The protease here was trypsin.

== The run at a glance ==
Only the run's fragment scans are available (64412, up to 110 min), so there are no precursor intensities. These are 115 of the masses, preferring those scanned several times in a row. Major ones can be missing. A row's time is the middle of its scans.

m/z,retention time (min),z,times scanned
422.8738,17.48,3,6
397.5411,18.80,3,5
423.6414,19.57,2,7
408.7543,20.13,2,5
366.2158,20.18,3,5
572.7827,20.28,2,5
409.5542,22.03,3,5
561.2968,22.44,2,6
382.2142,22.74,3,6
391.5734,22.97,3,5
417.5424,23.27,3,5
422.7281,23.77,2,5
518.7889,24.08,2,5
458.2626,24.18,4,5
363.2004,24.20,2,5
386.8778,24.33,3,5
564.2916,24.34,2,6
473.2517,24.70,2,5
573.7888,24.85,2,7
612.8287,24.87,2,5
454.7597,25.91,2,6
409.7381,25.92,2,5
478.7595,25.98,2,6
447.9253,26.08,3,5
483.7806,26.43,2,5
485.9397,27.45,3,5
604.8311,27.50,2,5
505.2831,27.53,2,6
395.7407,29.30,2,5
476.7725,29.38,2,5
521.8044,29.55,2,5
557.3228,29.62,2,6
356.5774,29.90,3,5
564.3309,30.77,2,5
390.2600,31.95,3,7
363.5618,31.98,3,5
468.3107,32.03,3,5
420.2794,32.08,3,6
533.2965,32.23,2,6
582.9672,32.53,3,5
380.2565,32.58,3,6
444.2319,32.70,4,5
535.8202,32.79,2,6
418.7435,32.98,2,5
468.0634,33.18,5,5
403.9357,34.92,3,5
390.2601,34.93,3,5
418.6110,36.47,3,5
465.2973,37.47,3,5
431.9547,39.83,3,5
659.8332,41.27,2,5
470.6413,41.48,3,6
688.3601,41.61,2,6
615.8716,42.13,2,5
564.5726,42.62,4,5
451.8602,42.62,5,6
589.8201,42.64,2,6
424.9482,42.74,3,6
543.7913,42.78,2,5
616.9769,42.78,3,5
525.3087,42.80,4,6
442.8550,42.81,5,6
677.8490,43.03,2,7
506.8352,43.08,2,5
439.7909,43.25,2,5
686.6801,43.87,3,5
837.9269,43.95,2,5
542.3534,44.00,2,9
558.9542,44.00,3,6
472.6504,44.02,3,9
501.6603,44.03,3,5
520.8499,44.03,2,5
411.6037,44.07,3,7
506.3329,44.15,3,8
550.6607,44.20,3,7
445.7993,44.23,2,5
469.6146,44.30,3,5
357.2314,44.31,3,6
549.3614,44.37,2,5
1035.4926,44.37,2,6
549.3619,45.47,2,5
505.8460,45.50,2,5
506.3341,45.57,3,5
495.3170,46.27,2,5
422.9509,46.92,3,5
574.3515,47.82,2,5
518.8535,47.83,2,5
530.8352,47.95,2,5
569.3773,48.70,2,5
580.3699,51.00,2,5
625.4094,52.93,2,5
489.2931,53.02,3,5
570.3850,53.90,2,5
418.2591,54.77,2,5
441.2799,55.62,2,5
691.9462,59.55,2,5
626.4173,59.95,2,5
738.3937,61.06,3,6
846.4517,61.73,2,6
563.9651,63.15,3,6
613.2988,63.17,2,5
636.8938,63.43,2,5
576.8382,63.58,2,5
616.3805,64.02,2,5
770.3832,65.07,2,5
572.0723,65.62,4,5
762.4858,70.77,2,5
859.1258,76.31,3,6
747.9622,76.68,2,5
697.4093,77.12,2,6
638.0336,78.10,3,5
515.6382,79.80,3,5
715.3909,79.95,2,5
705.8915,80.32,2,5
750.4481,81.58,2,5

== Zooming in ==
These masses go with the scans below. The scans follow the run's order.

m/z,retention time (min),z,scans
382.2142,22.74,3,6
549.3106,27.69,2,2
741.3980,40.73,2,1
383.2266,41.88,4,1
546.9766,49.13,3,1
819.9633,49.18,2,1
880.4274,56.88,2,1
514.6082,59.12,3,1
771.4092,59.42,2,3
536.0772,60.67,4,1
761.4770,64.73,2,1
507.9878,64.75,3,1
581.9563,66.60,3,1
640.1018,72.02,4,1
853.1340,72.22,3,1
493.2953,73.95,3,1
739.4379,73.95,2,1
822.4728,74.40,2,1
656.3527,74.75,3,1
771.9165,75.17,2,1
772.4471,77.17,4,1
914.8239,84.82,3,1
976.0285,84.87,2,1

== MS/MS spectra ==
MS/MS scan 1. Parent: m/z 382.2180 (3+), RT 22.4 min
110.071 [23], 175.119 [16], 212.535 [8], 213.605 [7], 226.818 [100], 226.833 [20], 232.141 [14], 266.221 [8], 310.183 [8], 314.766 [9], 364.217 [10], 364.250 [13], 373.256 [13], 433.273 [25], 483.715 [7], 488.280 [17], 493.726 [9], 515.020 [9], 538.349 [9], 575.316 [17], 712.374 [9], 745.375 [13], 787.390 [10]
Peak annotations: 175.12 y1+ +R, 373.26 y3+ +VV, 488.28 y4+ +D, 575.32 y5+ +S, 712.37 y6+ +H, 433.27 b1+ +(+304.21)-Q, 110.07 immonium H
Likeliest peptide: (+304.21)-QHSDVVR (prob. 95%)

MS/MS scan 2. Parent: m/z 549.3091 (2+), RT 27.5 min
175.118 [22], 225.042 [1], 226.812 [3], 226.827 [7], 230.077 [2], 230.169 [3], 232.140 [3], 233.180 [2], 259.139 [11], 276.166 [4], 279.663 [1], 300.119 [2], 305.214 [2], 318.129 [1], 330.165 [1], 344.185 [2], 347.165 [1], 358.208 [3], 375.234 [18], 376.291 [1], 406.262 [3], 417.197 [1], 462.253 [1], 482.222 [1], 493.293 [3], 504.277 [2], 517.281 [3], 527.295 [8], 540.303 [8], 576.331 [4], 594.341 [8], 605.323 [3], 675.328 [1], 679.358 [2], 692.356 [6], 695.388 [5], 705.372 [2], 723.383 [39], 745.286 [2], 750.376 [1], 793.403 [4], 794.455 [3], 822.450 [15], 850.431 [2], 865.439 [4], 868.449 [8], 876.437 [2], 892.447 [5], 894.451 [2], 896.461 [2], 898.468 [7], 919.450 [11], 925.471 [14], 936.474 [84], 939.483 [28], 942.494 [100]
Peak annotations: 175.12 y1+ +R, 276.17 y2+ +T, 375.23 y3+ +V, 504.28 y4+ +E, 605.32 y5+ +T, 692.36 y6+ +S, 406.26 b1+ +(+304.21)-T, 493.29 b2+ +S, 594.34 b3+ +T, 723.38 b4+ +E, 822.45 b5+ +V, 259.14 y2-NH3+, 358.21 y3-NH3+, 675.33 y6-NH3+, 576.33 b3-H2O+, 705.37 b4-H2O+, 695.39 a4+, 794.46 a5+, 540.30 precursor-H2O++, 300.12 internal STE-H2O, 318.13 internal STE, 330.17 internal TEV, 417.20 internal STEV, 305.21 intact tag
Likeliest peptide: (+304.21)-TSTEVTR (prob. 99%)

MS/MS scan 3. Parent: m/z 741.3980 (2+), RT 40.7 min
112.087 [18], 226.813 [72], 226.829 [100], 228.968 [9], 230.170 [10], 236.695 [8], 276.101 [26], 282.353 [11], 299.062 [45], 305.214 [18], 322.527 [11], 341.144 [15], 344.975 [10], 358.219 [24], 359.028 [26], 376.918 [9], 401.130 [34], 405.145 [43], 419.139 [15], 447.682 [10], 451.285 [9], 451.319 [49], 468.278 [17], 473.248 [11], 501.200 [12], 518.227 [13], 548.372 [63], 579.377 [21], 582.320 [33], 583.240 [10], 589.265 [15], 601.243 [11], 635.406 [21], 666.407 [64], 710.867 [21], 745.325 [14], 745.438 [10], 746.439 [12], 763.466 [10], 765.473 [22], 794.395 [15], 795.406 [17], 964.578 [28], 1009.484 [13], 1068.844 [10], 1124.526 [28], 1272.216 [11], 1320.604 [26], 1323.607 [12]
Peak annotations: 451.32 y1+ +K(+304.21), 579.38 y2+ +Q, 666.41 y3+ +S, 765.47 y4+ +V, 964.58 y6+ +AQ, 276.10 b2+ +M(+15.99)Q, 405.15 b3+ +E, 518.23 b4+ +L, 589.27 b5+ +A, 341.14 b3-CH4SO+, 501.20 b4-NH3+, 305.21 intact tag
Likeliest peptide: M(+15.99)QELAQVSQK(+304.21) (prob. 99%)

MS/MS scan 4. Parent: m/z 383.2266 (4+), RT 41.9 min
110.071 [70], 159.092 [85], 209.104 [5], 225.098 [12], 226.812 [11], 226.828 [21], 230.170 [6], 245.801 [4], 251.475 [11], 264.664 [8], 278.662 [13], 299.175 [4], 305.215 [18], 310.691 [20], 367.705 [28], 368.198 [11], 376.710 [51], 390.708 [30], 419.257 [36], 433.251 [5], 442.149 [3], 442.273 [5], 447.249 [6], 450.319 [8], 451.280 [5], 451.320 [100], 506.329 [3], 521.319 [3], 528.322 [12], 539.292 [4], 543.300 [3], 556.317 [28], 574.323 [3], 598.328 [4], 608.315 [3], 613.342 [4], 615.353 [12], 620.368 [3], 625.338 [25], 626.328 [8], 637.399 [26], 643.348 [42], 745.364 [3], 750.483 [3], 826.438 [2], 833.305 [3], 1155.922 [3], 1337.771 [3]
Peak annotations: 451.32 y1+ +K(+304.21), 637.40 y2+ +W, 750.48 y3+ +L, 419.26 b1+ +(+304.21)-N, 556.32 b2+ +H, 278.66 b2++, 643.35 b3+ +S, 390.71 b4++ +H, 447.25 b5++ +L, 620.37 y2-NH3+, 310.69 y2-NH3++, 539.29 b2-NH3+, 625.34 b3-H2O+, 626.33 b3-NH3+, 528.32 a2+, 615.35 a3+, 225.10 internal HS, 110.07 immonium H, 159.09 immonium W, 305.22 intact tag
Likeliest peptide: (+304.21)-NHSHLWK(+304.21) (prob. 99%)

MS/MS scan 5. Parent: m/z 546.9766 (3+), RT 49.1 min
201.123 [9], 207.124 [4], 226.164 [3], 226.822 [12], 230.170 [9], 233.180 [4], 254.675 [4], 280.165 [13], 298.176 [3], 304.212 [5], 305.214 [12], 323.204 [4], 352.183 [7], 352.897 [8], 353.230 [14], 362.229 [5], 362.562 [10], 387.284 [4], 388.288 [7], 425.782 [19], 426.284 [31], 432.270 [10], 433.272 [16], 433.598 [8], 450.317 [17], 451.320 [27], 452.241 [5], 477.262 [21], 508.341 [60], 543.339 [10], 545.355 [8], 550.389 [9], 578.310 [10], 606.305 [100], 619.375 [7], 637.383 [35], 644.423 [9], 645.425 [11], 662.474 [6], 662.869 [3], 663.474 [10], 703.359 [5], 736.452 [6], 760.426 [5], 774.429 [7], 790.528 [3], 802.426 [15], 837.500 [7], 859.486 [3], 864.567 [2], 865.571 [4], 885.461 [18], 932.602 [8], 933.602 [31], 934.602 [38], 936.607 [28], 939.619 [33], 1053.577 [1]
Peak annotations: 451.32 y1+ +K(+304.21), 226.16 y1++, 508.34 y2+ +G, 254.68 y2++, 637.38 y3+ +E, 736.45 y4+ +V, 837.50 y5+ +T, 477.26 b2+ +(+304.21)-GD, 606.31 b3+ +E, 703.36 b4+ +P, 802.43 b5+ +V, 619.38 y3-H2O+, 885.46 b6-H2O+, 578.31 a3+, 774.43 a5+, 201.12 internal VT, 280.17 internal PVT-H2O, 298.18 internal PVT, 305.21 intact tag
Likeliest peptide: (+304.21)-GDEPVTVEGK(+304.21) (prob. 99%)

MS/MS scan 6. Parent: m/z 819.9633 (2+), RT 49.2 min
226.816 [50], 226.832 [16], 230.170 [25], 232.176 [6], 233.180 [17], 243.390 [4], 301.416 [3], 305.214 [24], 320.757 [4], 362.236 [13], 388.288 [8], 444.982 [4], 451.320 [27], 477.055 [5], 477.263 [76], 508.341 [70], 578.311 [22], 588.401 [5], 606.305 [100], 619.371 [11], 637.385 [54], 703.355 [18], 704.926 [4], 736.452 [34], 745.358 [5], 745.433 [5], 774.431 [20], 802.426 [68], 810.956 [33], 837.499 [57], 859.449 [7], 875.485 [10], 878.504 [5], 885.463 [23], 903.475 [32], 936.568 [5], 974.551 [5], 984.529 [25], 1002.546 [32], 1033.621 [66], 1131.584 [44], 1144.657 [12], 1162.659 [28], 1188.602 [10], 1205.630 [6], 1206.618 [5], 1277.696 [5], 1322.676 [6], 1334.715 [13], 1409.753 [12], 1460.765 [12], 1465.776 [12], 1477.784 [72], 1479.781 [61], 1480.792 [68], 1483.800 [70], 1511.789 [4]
Same neutral mass as scan 5, in a different charge state and at about the same time. Recurring here: scan 5's b3+, b4+, b5+, y1+, y2+, y3+, y4+ and y5+.
Peak annotations: 451.32 y1+ +K(+304.21), 508.34 y2+ +G, 637.39 y3+ +E, 736.45 y4+ +V, 837.50 y5+ +T, 936.57 y6+ +V, 1033.62 y7+ +P, 1162.66 y8+ +E, 1277.70 y9+ +D, 362.24 b1+ +(+304.21)-G, 477.26 b2+ +D, 606.31 b3+ +E, 703.36 b4+ +P, 802.43 b5+ +V, 903.48 b6+ +T, 1002.55 b7+ +V, 1131.58 b8+ +E, 1188.60 b9+ +G, 619.37 y3-H2O+, 1144.66 y8-H2O+, 885.46 b6-H2O+, 984.53 b7-H2O+, 578.31 a3+, 774.43 a5+, 875.49 a6+, 974.55 a7+, 810.96 precursor-H2O++, 305.21 intact tag
Likeliest peptide: (+304.21)-GDEPVTVEGK(+304.21) (prob. 99%)

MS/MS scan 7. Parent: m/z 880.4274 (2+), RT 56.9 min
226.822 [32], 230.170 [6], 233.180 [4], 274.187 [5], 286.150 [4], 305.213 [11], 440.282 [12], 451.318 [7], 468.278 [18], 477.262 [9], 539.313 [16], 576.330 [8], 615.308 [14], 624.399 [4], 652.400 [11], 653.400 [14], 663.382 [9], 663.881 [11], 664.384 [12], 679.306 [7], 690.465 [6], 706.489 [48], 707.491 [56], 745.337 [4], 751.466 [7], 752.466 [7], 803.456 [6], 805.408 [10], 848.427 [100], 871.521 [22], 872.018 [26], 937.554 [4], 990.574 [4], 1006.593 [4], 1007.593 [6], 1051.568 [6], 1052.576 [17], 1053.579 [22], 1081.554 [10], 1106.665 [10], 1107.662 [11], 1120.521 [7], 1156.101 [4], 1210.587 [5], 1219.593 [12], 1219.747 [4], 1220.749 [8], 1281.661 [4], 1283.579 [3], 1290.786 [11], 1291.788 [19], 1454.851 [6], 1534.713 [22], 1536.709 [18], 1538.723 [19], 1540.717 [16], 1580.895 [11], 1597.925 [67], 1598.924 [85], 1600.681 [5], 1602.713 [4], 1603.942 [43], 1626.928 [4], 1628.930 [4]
Peak annotations: 679.31 y5+, 1283.58 y10+, 477.26 b2+ +(+304.21)-GD, 576.33 b3+ +V, 803.46 b5+ +LN, 1081.55 b7+ +YD, 1210.59 b8+ +E, 286.15 y2-H2O+, 615.31 y5-CH4SO+, 1120.52 y9-CH4SO+, 1219.59 y10-CH4SO+, 848.43 precursor-CH4SO++, 305.21 intact tag
Likeliest peptide: (+304.21)-GDVLNYDEVM(+15.99)ER (prob. 90%)

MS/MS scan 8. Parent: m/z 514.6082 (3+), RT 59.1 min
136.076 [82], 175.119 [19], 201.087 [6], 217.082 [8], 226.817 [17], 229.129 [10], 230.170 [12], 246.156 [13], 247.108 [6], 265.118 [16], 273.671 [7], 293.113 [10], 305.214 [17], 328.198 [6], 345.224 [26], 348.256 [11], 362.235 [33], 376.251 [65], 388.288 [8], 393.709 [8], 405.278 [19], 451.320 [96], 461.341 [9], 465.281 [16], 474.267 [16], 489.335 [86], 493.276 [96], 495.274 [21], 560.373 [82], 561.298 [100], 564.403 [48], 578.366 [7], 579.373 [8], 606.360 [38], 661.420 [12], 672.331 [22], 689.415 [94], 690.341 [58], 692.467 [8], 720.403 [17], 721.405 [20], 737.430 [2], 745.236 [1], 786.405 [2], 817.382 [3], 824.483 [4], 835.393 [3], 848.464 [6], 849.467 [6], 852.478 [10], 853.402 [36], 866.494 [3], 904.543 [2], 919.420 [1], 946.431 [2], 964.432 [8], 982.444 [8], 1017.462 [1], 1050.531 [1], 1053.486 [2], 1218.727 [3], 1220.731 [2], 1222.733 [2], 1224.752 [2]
Peak annotations: 175.12 y1+ +R, 246.16 y2+ +A, 345.22 y3+ +V, 474.27 y4+ +E, 561.30 y5+ +S, 690.34 y6+ +E, 853.40 y7+ +Y, 982.44 y8+ +E, 1053.49 y9+ +A, 376.25 b1+ +(+304.21)-A, 489.34 b2+ +I, 560.37 b3+ +A, 689.42 b4+ +E, 852.48 b5+ +Y, 229.13 y2-NH3+, 328.20 y3-NH3+, 672.33 y6-H2O+, 835.39 y7-H2O+, 964.43 y8-H2O+, 348.26 a1+, 461.34 a2+, 661.42 a4+, 824.48 a5+, 201.09 internal AE, 217.08 internal ES, 265.12 internal EY-CO, 293.11 internal EY, 136.08 immonium Y, 305.21 intact tag
Likeliest peptide: (+304.21)-AIAEYESEVAR (prob. 99%)

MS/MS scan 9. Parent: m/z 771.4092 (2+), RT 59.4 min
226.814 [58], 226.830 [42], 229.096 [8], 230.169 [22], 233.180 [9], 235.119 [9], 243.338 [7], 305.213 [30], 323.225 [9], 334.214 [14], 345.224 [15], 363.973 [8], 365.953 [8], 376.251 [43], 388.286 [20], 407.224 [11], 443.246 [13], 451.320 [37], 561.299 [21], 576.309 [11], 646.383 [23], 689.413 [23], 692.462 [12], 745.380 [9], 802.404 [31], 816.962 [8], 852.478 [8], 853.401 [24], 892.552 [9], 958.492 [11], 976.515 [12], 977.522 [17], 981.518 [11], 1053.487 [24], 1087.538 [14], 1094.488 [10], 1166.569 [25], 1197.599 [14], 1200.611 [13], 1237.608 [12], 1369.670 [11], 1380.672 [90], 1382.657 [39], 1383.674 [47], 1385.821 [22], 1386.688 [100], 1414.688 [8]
Same neutral mass as scan 8, at another charge and at about the same time. Recurring here: scan 8's b1+, b4+, b5+, y3+, y5+, y7+ and y9+.
Peak annotations: 345.22 y3+ +VAR, 561.30 y5+ +SE, 853.40 y7+ +YE, 1053.49 y9+ +AE, 1166.57 y10+ +I, 376.25 b1+ +(+304.21)-A, 689.41 b4+ +IAE, 852.48 b5+ +Y, 981.52 b6+ +E, 1197.60 b8+ +SE, 305.21 intact tag
Likeliest peptide: (+304.21)-AIAEYESEVAR (prob. 99%)

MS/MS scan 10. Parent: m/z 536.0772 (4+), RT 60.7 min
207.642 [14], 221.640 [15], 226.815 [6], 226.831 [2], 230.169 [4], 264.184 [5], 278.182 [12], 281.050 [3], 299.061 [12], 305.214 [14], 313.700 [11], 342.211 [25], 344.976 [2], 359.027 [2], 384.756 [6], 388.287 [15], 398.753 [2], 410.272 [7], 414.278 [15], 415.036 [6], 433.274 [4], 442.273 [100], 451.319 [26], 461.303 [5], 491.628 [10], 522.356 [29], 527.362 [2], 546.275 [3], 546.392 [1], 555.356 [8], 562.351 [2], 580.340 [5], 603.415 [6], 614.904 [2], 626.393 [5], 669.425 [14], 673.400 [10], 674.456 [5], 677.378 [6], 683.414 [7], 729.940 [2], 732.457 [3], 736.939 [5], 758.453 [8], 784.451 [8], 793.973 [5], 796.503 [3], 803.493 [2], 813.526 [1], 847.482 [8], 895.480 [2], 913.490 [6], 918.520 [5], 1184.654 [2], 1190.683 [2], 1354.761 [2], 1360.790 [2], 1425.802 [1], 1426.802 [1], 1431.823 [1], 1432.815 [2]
Peak annotations: 451.32 y1+ +K(+304.21), 522.36 y2+ +A, 669.43 y3+ +F, 784.45 y4+ +D, 913.49 y5+ +E, 673.40 y6++ +K(+304.21), 729.94 y7++ +L, 758.45 y8++ +G, 793.97 y9++ +A, 442.27 b1+ +(+304.21)-H, 221.64 b1++, 555.36 b2+ +I, 278.18 b2++, 626.39 b3+ +A, 313.70 b3++, 683.41 b4+ +G, 342.21 b4++, 796.50 b5+ +L, 398.75 b5++, 614.90 b6++ +K(+304.21), 410.27 b6+++, 736.94 b8++ +ED, 491.63 b8+++, 895.48 y5-H2O+, 414.28 a1+, 527.36 a2+, 546.39 internal LK(+304.21), 562.35 internal K(+304.21)E, 603.42 internal GLK(+304.21), 677.38 internal K(+304.21)ED, 732.46 internal GLK(+304.21)E, 305.21 intact tag
Likeliest peptide: (+304.21)-HIAGLK(+304.21)EDFAK(+304.21) (prob. 99%)

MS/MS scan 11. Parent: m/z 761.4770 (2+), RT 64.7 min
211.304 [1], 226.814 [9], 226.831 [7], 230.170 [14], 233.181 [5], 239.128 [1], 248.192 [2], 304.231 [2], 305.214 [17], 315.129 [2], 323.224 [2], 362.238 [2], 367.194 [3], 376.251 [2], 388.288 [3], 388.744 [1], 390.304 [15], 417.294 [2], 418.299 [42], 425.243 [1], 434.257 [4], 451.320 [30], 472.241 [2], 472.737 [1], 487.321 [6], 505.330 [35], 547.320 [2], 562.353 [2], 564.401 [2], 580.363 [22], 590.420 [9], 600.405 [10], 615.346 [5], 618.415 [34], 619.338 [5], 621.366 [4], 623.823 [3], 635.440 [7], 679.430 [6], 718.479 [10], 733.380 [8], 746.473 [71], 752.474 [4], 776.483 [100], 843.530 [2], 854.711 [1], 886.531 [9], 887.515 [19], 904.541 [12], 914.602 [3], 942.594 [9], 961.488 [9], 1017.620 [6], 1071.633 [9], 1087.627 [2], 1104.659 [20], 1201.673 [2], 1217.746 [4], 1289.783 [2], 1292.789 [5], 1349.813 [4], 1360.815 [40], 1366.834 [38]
Peak annotations: 451.32 y1+ +K(+304.21), 580.36 y2+ +E, 679.43 y3+ +V, 776.48 y4+ +P, 388.74 y4++, 904.54 y5+ +Q, 1017.62 y6+ +I, 1104.66 y7+ +S, 418.30 b1+ +(+304.21)-L, 505.33 b2+ +S, 618.42 b3+ +I, 746.47 b4+ +Q, 843.53 b5+ +P, 942.59 b6+ +V, 1071.63 b7+ +E, 562.35 y2-H2O+, 886.53 y5-H2O+, 887.52 y5-NH3+, 1087.63 y7-NH3+, 487.32 b2-H2O+, 600.41 b3-H2O+, 390.30 a1+, 590.42 a3+, 718.48 a4+, 914.60 a6+, 752.47 precursor-H2O++, 305.21 intact tag
Likeliest peptide: (+304.21)-LSIQPVEK(+304.21) (prob. 99%)

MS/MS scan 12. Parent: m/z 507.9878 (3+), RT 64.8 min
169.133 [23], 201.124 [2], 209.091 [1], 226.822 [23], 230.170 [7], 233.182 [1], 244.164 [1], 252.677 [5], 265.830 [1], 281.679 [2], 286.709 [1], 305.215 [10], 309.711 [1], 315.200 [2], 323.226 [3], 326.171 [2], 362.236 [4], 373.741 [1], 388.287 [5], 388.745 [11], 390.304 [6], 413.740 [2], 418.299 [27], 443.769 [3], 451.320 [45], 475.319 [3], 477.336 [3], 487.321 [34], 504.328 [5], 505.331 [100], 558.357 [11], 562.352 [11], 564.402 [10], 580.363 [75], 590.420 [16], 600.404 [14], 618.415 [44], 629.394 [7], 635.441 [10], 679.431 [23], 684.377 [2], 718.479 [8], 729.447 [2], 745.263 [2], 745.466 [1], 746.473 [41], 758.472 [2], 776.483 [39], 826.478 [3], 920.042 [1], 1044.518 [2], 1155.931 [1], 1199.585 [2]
The same neutral mass as scan 11, at another charge and at about the same time. The peaks in common include that scan's b2+, b3+, b4+, y1+, y2+, y3+, y4+ and y4++.
Peak annotations: 451.32 y1+ +K(+304.21), 580.36 y2+ +E, 679.43 y3+ +V, 776.48 y4+ +P, 388.75 y4++, 418.30 b1+ +(+304.21)-L, 505.33 b2+ +S, 618.42 b3+ +I, 746.47 b4+ +Q, 562.35 y2-H2O+, 281.68 y2-H2O++, 758.47 y4-H2O+, 443.77 y5-H2O++, 487.32 b2-H2O+, 600.40 b3-H2O+, 729.45 b4-NH3+, 390.30 a1+, 477.34 a2+, 590.42 a3+, 718.48 a4+, 201.12 internal SI, 326.17 internal PVE, 305.22 intact tag
Likeliest peptide: (+304.21)-LSIQPVEK(+304.21) (prob. 99%)

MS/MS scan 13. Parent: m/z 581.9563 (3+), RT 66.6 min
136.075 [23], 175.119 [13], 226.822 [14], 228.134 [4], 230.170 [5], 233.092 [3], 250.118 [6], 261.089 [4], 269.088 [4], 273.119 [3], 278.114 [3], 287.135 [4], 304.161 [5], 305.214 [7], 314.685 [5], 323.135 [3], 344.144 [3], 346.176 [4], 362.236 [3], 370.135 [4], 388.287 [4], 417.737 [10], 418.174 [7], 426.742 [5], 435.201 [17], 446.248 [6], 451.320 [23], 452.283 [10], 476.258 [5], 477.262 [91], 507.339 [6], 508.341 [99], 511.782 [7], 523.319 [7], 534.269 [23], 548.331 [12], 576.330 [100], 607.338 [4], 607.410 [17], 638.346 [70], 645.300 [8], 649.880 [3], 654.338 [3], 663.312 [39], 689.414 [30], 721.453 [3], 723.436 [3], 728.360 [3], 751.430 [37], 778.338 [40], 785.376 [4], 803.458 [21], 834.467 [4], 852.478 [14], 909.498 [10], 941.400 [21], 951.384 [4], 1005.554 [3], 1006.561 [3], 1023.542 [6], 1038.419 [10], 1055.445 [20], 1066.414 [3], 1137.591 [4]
Compared with scan 7, this peptide measures about 15.99 Da lighter. Recurring here: scan 7's b2+, b3+ and b5+. Shifted by that mass: scan 7's y5+ to 663.31.
Peak annotations: 175.12 y1+ +R, 304.16 y2+ +E, 435.20 y3+ +M, 534.27 y4+ +V, 663.31 y5+ +E, 778.34 y6+ +D, 941.40 y7+ +Y, 1055.45 y8+ +N, 362.24 b1+ +(+304.21)-G, 477.26 b2+ +D, 576.33 b3+ +V, 689.41 b4+ +L, 803.46 b5+ +N, 287.14 y2-NH3+, 418.17 y3-NH3+, 645.30 y5-H2O+, 1038.42 y8-NH3+, 548.33 a3+, 228.13 internal LN, 250.12 internal NY-CO, 261.09 internal ME, 278.11 internal NY, 344.14 internal DEV, 136.08 immonium Y, 305.21 intact tag
Likeliest peptide: (+304.21)-GDVLNYDEVMER (prob. 99%)
Likely interfering peptide: (+304.21)-FADLTGNNVGK(+304.21) [z=3] - 451.32 y1+, 508.34 y2+, 523.32 b2+, 607.41 y3+, 638.35 b3+, 721.45 y4+, 751.43 b4+, 852.48 b5+, 909.50 b6+, 1023.54 b7+, 1137.59 b8+

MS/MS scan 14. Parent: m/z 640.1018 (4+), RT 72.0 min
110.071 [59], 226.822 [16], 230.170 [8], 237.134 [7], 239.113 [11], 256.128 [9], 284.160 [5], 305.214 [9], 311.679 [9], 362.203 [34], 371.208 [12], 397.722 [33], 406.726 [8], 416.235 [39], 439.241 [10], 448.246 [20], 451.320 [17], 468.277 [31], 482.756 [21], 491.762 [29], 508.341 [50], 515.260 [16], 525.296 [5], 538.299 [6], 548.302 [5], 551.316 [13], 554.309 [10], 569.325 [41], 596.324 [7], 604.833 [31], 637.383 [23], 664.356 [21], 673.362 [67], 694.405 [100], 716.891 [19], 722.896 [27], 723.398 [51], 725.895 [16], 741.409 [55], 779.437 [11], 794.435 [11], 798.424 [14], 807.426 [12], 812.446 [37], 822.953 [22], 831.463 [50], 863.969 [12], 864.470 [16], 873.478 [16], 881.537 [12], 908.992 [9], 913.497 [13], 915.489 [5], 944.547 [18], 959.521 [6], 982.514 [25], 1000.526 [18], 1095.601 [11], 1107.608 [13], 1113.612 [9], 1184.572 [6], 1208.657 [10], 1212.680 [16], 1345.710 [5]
Peak annotations: 451.32 y1+ +K(+304.21), 508.34 y2+ +G, 637.38 y3+ +E, 694.41 y4+ +G, 831.46 y5+ +H, 416.24 y5++, 944.55 y6+ +L, 1107.61 y7+ +Y, 554.31 y7++, 1208.66 y8+ +T, 604.83 y8++, 1345.71 y9+ +H, 673.36 y9++, 722.90 y10++ +V, 779.44 y11++ +L, 822.95 y12++ +S, 873.48 y13++ +T, 908.99 y14++ +A, 959.52 y15++ +T, 468.28 b1+ +(+304.21)-Y, 569.33 b2+ +T, 741.41 b4+ +AT, 812.45 b5+ +A, 913.50 b6+ +T, 1000.53 b7+ +S, 1113.61 b8+ +L, 1212.68 b9+ +V, 725.90 b11++ +HT, 807.43 b12++ +Y, 863.97 b13++ +L, 596.32 y8-NH3++, 664.36 y9-H2O++, 864.47 y13-H2O++, 551.32 b2-H2O+, 723.40 b4-H2O+, 794.44 b5-H2O+, 982.51 b7-H2O+, 1095.60 b8-H2O+, 716.89 b11-H2O++, 798.42 b12-H2O++, 237.13 internal VH, 239.11 internal HT, 515.26 internal HTYL, 110.07 immonium H, 305.21 intact tag
Likeliest peptide: (+304.21)-YTATATSLVHTYLHGEGK(+304.21) (prob. 99%)

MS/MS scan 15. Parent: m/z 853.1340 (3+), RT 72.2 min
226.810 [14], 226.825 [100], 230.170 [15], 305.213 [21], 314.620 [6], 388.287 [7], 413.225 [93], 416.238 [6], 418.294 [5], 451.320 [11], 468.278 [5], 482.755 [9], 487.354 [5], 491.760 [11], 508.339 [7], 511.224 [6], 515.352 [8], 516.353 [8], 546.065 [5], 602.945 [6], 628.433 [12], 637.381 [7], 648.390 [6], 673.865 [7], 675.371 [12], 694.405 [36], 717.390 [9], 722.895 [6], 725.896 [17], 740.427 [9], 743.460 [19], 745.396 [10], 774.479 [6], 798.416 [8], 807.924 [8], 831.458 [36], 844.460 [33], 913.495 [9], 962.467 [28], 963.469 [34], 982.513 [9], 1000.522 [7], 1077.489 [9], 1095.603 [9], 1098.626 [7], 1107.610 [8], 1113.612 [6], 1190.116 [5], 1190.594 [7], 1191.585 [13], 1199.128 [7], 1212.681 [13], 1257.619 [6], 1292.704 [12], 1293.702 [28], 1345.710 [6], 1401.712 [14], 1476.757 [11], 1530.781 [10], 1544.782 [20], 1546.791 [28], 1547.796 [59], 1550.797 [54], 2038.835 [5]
Same neutral mass as scan 14, at another charge and at about the same time. Recurring here: that scan's y2+, y3+, y4+, y5+, y5++, y7+, y9+ and y10++.
Peak annotations: 451.32 y1+ +K(+304.21), 508.34 y2+ +G, 637.38 y3+ +E, 694.41 y4+ +G, 831.46 y5+ +H, 416.24 y5++, 1107.61 y7+ +YL, 1345.71 y9+ +HT, 722.90 y10++ +V, 468.28 b1+ +(+304.21)-Y, 913.50 b6+, 1000.52 b7+ +S, 1113.61 b8+ +L, 1212.68 b9+ +V, 675.37 b10++ +H, 725.90 b11++ +T, 982.51 b7-H2O+, 1095.60 b8-H2O+, 798.42 b12-H2O++, 305.21 intact tag
Likeliest peptide: (+304.21)-YTATATSLVHTYLHGEGK(+304.21) (prob. 99%)
Likely interfering peptide: (+304.21)-PLLDSFTVDHTR [z=2] - 413.23 y3+, 515.35 b2+, 628.43 b3+, 743.46 b4+, 962.47 y8+, 1077.49 y9+, 1292.70 b9+

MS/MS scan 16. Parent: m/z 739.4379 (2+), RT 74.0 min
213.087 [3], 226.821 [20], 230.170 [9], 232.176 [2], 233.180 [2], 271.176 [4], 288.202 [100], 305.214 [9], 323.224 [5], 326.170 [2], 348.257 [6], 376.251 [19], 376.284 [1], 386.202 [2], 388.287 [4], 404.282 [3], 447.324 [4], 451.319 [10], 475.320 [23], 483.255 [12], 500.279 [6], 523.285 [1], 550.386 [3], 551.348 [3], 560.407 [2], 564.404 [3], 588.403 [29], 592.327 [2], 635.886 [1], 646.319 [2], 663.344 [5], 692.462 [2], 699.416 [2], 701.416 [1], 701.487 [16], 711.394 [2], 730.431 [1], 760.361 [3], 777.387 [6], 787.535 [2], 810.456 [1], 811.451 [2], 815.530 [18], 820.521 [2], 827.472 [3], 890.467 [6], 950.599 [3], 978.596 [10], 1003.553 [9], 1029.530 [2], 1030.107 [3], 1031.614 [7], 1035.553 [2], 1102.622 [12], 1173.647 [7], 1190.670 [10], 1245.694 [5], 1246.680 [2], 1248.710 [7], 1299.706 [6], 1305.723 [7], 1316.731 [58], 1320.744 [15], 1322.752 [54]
Peak annotations: 288.20 y2+ +LR, 500.28 y4+ +PD, 663.34 y5+ +Y, 777.39 y6+ +N, 890.47 y7+ +I, 1003.55 y8+ +L, 1102.62 y9+ +V, 376.25 b1+ +(+304.21)-A, 475.32 b2+ +V, 588.40 b3+ +L, 701.49 b4+ +I, 815.53 b5+ +N, 978.60 b6+ +Y, 1190.67 b8+ +PD, 271.18 y2-NH3+, 386.20 y3-NH3+, 483.26 y4-NH3+, 646.32 y5-NH3+, 760.36 y6-NH3+, 1173.65 b8-NH3+, 348.26 a1+, 447.32 a2+, 560.41 a3+, 787.54 a5+, 950.60 a6+, 730.43 precursor-H2O++, 213.09 internal PD, 326.17 internal PDL, 305.21 intact tag
Likeliest peptide: (+304.21)-AVLINYPDLR (prob. 99%)

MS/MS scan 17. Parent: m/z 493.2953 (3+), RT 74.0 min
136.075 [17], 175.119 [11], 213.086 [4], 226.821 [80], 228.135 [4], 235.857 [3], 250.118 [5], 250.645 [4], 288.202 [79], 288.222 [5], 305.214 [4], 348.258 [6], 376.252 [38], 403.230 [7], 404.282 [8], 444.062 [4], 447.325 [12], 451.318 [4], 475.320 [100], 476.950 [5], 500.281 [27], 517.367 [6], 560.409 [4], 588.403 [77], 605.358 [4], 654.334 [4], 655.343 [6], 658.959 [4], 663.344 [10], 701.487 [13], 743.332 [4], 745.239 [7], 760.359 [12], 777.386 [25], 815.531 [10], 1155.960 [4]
Same neutral mass as scan 16, in a different charge state and at about the same time. Shared peaks include that scan's b2+, b3+, b4+, b5+, y2+, y4+, y5+ and y6+.
Peak annotations: 175.12 y1+ +R, 288.20 y2+ +L, 403.23 y3+ +D, 500.28 y4+ +P, 250.65 y4++, 663.34 y5+ +Y, 777.39 y6+ +N, 376.25 b1+ +(+304.21)-A, 475.32 b2+ +V, 588.40 b3+ +L, 701.49 b4+ +I, 815.53 b5+ +N, 760.36 y6-NH3+, 348.26 a1+, 447.33 a2+, 560.41 a3+, 213.09 internal PD, 228.14 internal IN, 136.08 immonium Y, 305.21 intact tag
Likeliest peptide: (+304.21)-AVLINYPDLR (prob. 99%)

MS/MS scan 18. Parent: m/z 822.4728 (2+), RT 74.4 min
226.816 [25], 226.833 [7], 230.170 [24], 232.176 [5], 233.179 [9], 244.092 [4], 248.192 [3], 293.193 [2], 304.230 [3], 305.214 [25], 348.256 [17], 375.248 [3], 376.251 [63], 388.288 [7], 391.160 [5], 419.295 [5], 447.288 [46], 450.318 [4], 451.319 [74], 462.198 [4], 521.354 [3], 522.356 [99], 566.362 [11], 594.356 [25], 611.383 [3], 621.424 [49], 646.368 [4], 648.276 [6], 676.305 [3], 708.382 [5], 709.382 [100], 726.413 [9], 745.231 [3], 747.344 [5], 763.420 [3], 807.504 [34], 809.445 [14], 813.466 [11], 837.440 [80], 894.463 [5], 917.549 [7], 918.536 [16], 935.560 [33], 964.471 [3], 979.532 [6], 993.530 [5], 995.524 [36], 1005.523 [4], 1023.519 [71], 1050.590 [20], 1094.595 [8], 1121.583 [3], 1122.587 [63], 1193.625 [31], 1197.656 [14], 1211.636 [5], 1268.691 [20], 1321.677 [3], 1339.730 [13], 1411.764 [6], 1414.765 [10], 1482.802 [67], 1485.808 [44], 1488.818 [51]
Peak annotations: 451.32 y1+ +K(+304.21), 522.36 y2+ +A, 621.42 y3+ +V, 807.50 y4+ +W, 935.56 y5+ +Q, 1050.59 y6+ +D, 1197.66 y7+ +F, 1268.69 y8+ +A, 376.25 b1+ +(+304.21)-A, 447.29 b2+ +A, 594.36 b3+ +F, 709.38 b4+ +D, 837.44 b5+ +Q, 1023.52 b6+ +W, 1122.59 b7+ +V, 1193.63 b8+ +A, 918.54 y5-NH3+, 348.26 a1+, 419.30 a2+, 566.36 a3+, 809.45 a5+, 995.52 a6+, 1094.60 a7+, 813.47 precursor-H2O++, 244.09 internal DQ, 391.16 internal FDQ, 462.20 internal AFDQ, 305.21 intact tag
Likeliest peptide: (+304.21)-AAFDQWVAK(+304.21) (prob. 99%)

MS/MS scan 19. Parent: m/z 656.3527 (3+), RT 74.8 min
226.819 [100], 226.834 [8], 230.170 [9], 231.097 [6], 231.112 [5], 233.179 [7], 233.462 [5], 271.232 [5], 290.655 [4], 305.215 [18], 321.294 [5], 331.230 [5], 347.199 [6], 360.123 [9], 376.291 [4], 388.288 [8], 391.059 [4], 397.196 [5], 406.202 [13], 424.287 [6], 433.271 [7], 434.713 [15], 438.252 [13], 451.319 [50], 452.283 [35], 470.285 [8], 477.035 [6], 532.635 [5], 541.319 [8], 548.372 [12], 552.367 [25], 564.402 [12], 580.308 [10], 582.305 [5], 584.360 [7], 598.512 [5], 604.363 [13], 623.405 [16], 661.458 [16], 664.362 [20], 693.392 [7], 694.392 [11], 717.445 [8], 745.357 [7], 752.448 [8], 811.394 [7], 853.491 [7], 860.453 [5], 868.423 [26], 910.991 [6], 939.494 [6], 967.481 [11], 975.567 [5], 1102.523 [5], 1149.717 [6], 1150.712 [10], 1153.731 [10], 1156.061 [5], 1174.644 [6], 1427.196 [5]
Peak annotations: 451.32 y1+ +K(+304.21), 552.37 y2+ +T, 623.41 y3+ +A, 752.45 y4+ +E, 853.49 y5+ +T, 452.28 b1+ +(+304.21)-F, 664.36 b3+ +PD, 811.39 b4+ +M(+15.99), 868.42 b5+ +G, 967.48 b6+ +V, 541.32 y7-H2O++, 424.29 a1+, 939.49 a6+, 360.12 internal PDM(+15.99), 305.22 intact tag
Likeliest peptide: (+304.21)-FPDM(+15.99)GVFTEATK(+304.21) (prob. 99%)

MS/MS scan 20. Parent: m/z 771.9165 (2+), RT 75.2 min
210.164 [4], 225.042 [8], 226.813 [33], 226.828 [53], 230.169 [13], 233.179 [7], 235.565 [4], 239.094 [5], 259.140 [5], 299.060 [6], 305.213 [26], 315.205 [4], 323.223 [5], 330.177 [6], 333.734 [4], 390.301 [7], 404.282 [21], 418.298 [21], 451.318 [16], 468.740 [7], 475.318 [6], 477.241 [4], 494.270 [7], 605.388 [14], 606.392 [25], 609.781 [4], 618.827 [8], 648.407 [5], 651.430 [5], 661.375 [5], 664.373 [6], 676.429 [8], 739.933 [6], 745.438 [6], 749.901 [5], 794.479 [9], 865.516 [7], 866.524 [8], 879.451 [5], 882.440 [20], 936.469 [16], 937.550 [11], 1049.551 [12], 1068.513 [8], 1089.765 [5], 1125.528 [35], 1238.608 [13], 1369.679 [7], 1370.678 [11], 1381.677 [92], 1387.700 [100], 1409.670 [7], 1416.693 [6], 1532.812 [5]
Peak annotations: 494.27 y4+, 664.37 y6+ +GL, 882.44 y8+ +SM, 1068.51 y10+ +GE, 1125.53 y11+ +G, 418.30 b1+ +(+304.21)-L, 475.32 b2+ +G, 661.38 b4+ +GE, 879.45 b6+ +SM, 936.47 b7+ +G, 1049.55 b8+ +L, 259.14 y2-NH3+, 330.18 y3-NH3+, 477.24 y4-NH3+, 390.30 a1+, 305.21 intact tag
Likeliest peptide: (+304.21)-LGGESMGLFATR (prob. 99%)

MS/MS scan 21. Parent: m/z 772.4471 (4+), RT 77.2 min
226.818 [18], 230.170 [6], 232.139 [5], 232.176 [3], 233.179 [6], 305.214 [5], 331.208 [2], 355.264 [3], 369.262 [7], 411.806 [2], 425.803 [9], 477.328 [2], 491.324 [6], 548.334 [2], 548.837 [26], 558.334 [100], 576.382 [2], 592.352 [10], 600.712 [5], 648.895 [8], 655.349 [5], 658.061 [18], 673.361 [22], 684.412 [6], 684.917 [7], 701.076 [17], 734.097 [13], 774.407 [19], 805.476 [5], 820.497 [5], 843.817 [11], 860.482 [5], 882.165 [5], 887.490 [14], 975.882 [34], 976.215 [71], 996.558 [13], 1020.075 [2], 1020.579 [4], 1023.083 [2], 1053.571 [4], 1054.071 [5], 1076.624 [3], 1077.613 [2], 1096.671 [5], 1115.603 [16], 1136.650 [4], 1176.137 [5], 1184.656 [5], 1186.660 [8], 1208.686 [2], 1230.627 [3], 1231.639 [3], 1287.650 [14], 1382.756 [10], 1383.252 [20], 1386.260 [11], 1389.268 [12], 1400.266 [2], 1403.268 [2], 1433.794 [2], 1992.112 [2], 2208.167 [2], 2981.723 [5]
Peak annotations: no ion series assigned
Likeliest peptide: not identified

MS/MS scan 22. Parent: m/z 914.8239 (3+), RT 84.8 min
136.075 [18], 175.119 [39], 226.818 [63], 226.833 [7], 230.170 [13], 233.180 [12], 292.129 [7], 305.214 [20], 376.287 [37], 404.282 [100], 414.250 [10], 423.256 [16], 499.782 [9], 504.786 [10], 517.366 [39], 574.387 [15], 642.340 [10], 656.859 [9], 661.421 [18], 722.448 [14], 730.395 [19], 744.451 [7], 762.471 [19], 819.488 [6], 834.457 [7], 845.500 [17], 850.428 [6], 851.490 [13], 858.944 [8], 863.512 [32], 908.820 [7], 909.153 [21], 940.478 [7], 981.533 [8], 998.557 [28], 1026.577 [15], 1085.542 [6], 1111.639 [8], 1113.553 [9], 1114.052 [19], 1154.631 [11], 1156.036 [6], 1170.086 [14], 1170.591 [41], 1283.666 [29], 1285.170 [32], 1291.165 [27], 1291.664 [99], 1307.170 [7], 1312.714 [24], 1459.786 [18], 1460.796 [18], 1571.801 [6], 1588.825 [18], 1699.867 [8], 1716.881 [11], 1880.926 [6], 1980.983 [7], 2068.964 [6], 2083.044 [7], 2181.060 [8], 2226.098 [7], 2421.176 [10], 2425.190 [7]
Peak annotations: 175.12 y1+ +R, 722.45 y3+ +K(+304.21)D, 851.49 y4+ +E, 998.56 y5+ +F, 499.78 y5++, 1111.64 y6+ +I, 1312.71 y8+ +SN, 656.86 y8++, 1459.79 y9+ +F, 730.40 y9++, 1588.83 y10+ +E, 1716.88 y11+ +Q, 858.94 y11++, 940.48 y12++ +Y, 1980.98 y13+ +T, 2226.10 y16+ +GST, 1113.55 y16++, 1170.09 y17++ +I, 404.28 b1+ +(+304.21)-V, 517.37 b2+ +I, 574.39 b3+ +G, 661.42 b4+ +S, 762.47 b5+ +T, 863.51 b6+ +T, 1026.58 b7+ +Y, 1154.63 b8+ +Q, 1283.67 b9+ +E, 834.46 y4-NH3+, 981.53 y5-NH3+, 1571.80 y10-NH3+, 1699.87 y11-NH3+, 850.43 y11-NH3++, 744.45 b5-H2O+, 845.50 b6-H2O+, 376.29 a1+, 908.82 precursor-H2O+++, 909.15 precursor-NH3+++, 292.13 internal YQ, 136.08 immonium Y, 305.21 intact tag, 1114.05 y16++ 13C, 1460.80 y9+ 13C
Likeliest peptide: (+304.21)-VIGSTTYQEFSNIFEK(+304.21)DR (prob. 99%)

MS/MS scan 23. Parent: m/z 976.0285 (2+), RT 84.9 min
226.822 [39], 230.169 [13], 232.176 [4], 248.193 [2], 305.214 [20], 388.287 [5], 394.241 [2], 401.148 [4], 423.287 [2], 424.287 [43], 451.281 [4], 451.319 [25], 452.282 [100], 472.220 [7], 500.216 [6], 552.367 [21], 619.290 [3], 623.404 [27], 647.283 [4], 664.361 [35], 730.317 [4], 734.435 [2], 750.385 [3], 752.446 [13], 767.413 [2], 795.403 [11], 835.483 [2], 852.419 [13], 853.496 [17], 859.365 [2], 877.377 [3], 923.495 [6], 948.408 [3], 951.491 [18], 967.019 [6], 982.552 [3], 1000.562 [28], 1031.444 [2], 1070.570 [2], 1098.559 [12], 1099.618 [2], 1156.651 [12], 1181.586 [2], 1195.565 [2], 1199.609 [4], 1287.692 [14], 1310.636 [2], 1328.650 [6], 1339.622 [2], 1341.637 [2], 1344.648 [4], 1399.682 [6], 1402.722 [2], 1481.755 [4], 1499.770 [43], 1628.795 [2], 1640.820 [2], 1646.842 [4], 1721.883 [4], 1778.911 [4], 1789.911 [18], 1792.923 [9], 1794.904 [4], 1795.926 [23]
Compared with scan 19, this peptide measures about 15.99 Da lighter. The peaks in common include that scan's b1+, b3+, y1+, y2+, y3+, y4+ and y5+. Shifted by that mass: that scan's b4+ to 795.40, b5+ to 852.42, b6+ to 951.49.
Peak annotations: 451.32 y1+ +K(+304.21), 552.37 y2+ +T, 623.40 y3+ +A, 752.45 y4+ +E, 853.50 y5+ +T, 1000.56 y6+ +F, 1156.65 y8+ +GV, 1287.69 y9+ +M, 1402.72 y10+ +D, 1499.77 y11+ +P, 750.39 y11++, 452.28 b1+ +(+304.21)-F, 664.36 b3+ +PD, 795.40 b4+ +M, 852.42 b5+ +G, 951.49 b6+ +V, 1098.56 b7+ +F, 1199.61 b8+ +T, 1328.65 b9+ +E, 1399.68 b10+ +A, 734.44 y4-H2O+, 835.48 y5-H2O+, 982.55 y6-H2O+, 1481.76 y11-H2O+, 1181.59 b8-H2O+, 1310.64 b9-H2O+, 424.29 a1+, 923.50 a6+, 1070.57 a7+, 967.02 precursor-H2O++, 401.15 internal PDMG, 500.22 internal PDMGV, 647.28 internal PDMGVF, 305.21 intact tag
Likeliest peptide: (+304.21)-FPDMGVFTEATK(+304.21) (prob. 99%)

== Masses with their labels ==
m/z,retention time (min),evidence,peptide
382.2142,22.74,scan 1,(+304.21)-QHSDVVR
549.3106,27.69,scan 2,(+304.21)-TSTEVTR
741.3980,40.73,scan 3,M(+15.99)QELAQVSQK(+304.21)
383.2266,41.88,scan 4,(+304.21)-NHSHLWK(+304.21)
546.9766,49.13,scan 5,(+304.21)-GDEPVTVEGK(+304.21)
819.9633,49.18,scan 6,(+304.21)-GDEPVTVEGK(+304.21)
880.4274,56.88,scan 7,(+304.21)-GDVLNYDEVM(+15.99)ER
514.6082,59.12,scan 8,(+304.21)-AIAEYESEVAR
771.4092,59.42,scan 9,(+304.21)-AIAEYESEVAR
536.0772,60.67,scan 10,(+304.21)-HIAGLK(+304.21)EDFAK(+304.21)
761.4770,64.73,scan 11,(+304.21)-LSIQPVEK(+304.21)
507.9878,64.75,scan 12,(+304.21)-LSIQPVEK(+304.21)
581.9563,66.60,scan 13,(+304.21)-GDVLNYDEVMER
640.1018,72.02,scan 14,(+304.21)-YTATATSLVHTYLHGEGK(+304.21)
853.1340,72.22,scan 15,(+304.21)-YTATATSLVHTYLHGEGK(+304.21)
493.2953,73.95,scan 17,(+304.21)-AVLINYPDLR
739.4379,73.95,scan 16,(+304.21)-AVLINYPDLR
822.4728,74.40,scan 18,(+304.21)-AAFDQWVAK(+304.21)
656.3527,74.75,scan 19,(+304.21)-FPDM(+15.99)GVFTEATK(+304.21)
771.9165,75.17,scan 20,(+304.21)-LGGESMGLFATR
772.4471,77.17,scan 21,unlabelled
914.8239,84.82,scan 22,(+304.21)-VIGSTTYQEFSNIFEK(+304.21)DR
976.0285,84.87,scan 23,(+304.21)-FPDMGVFTEATK(+304.21)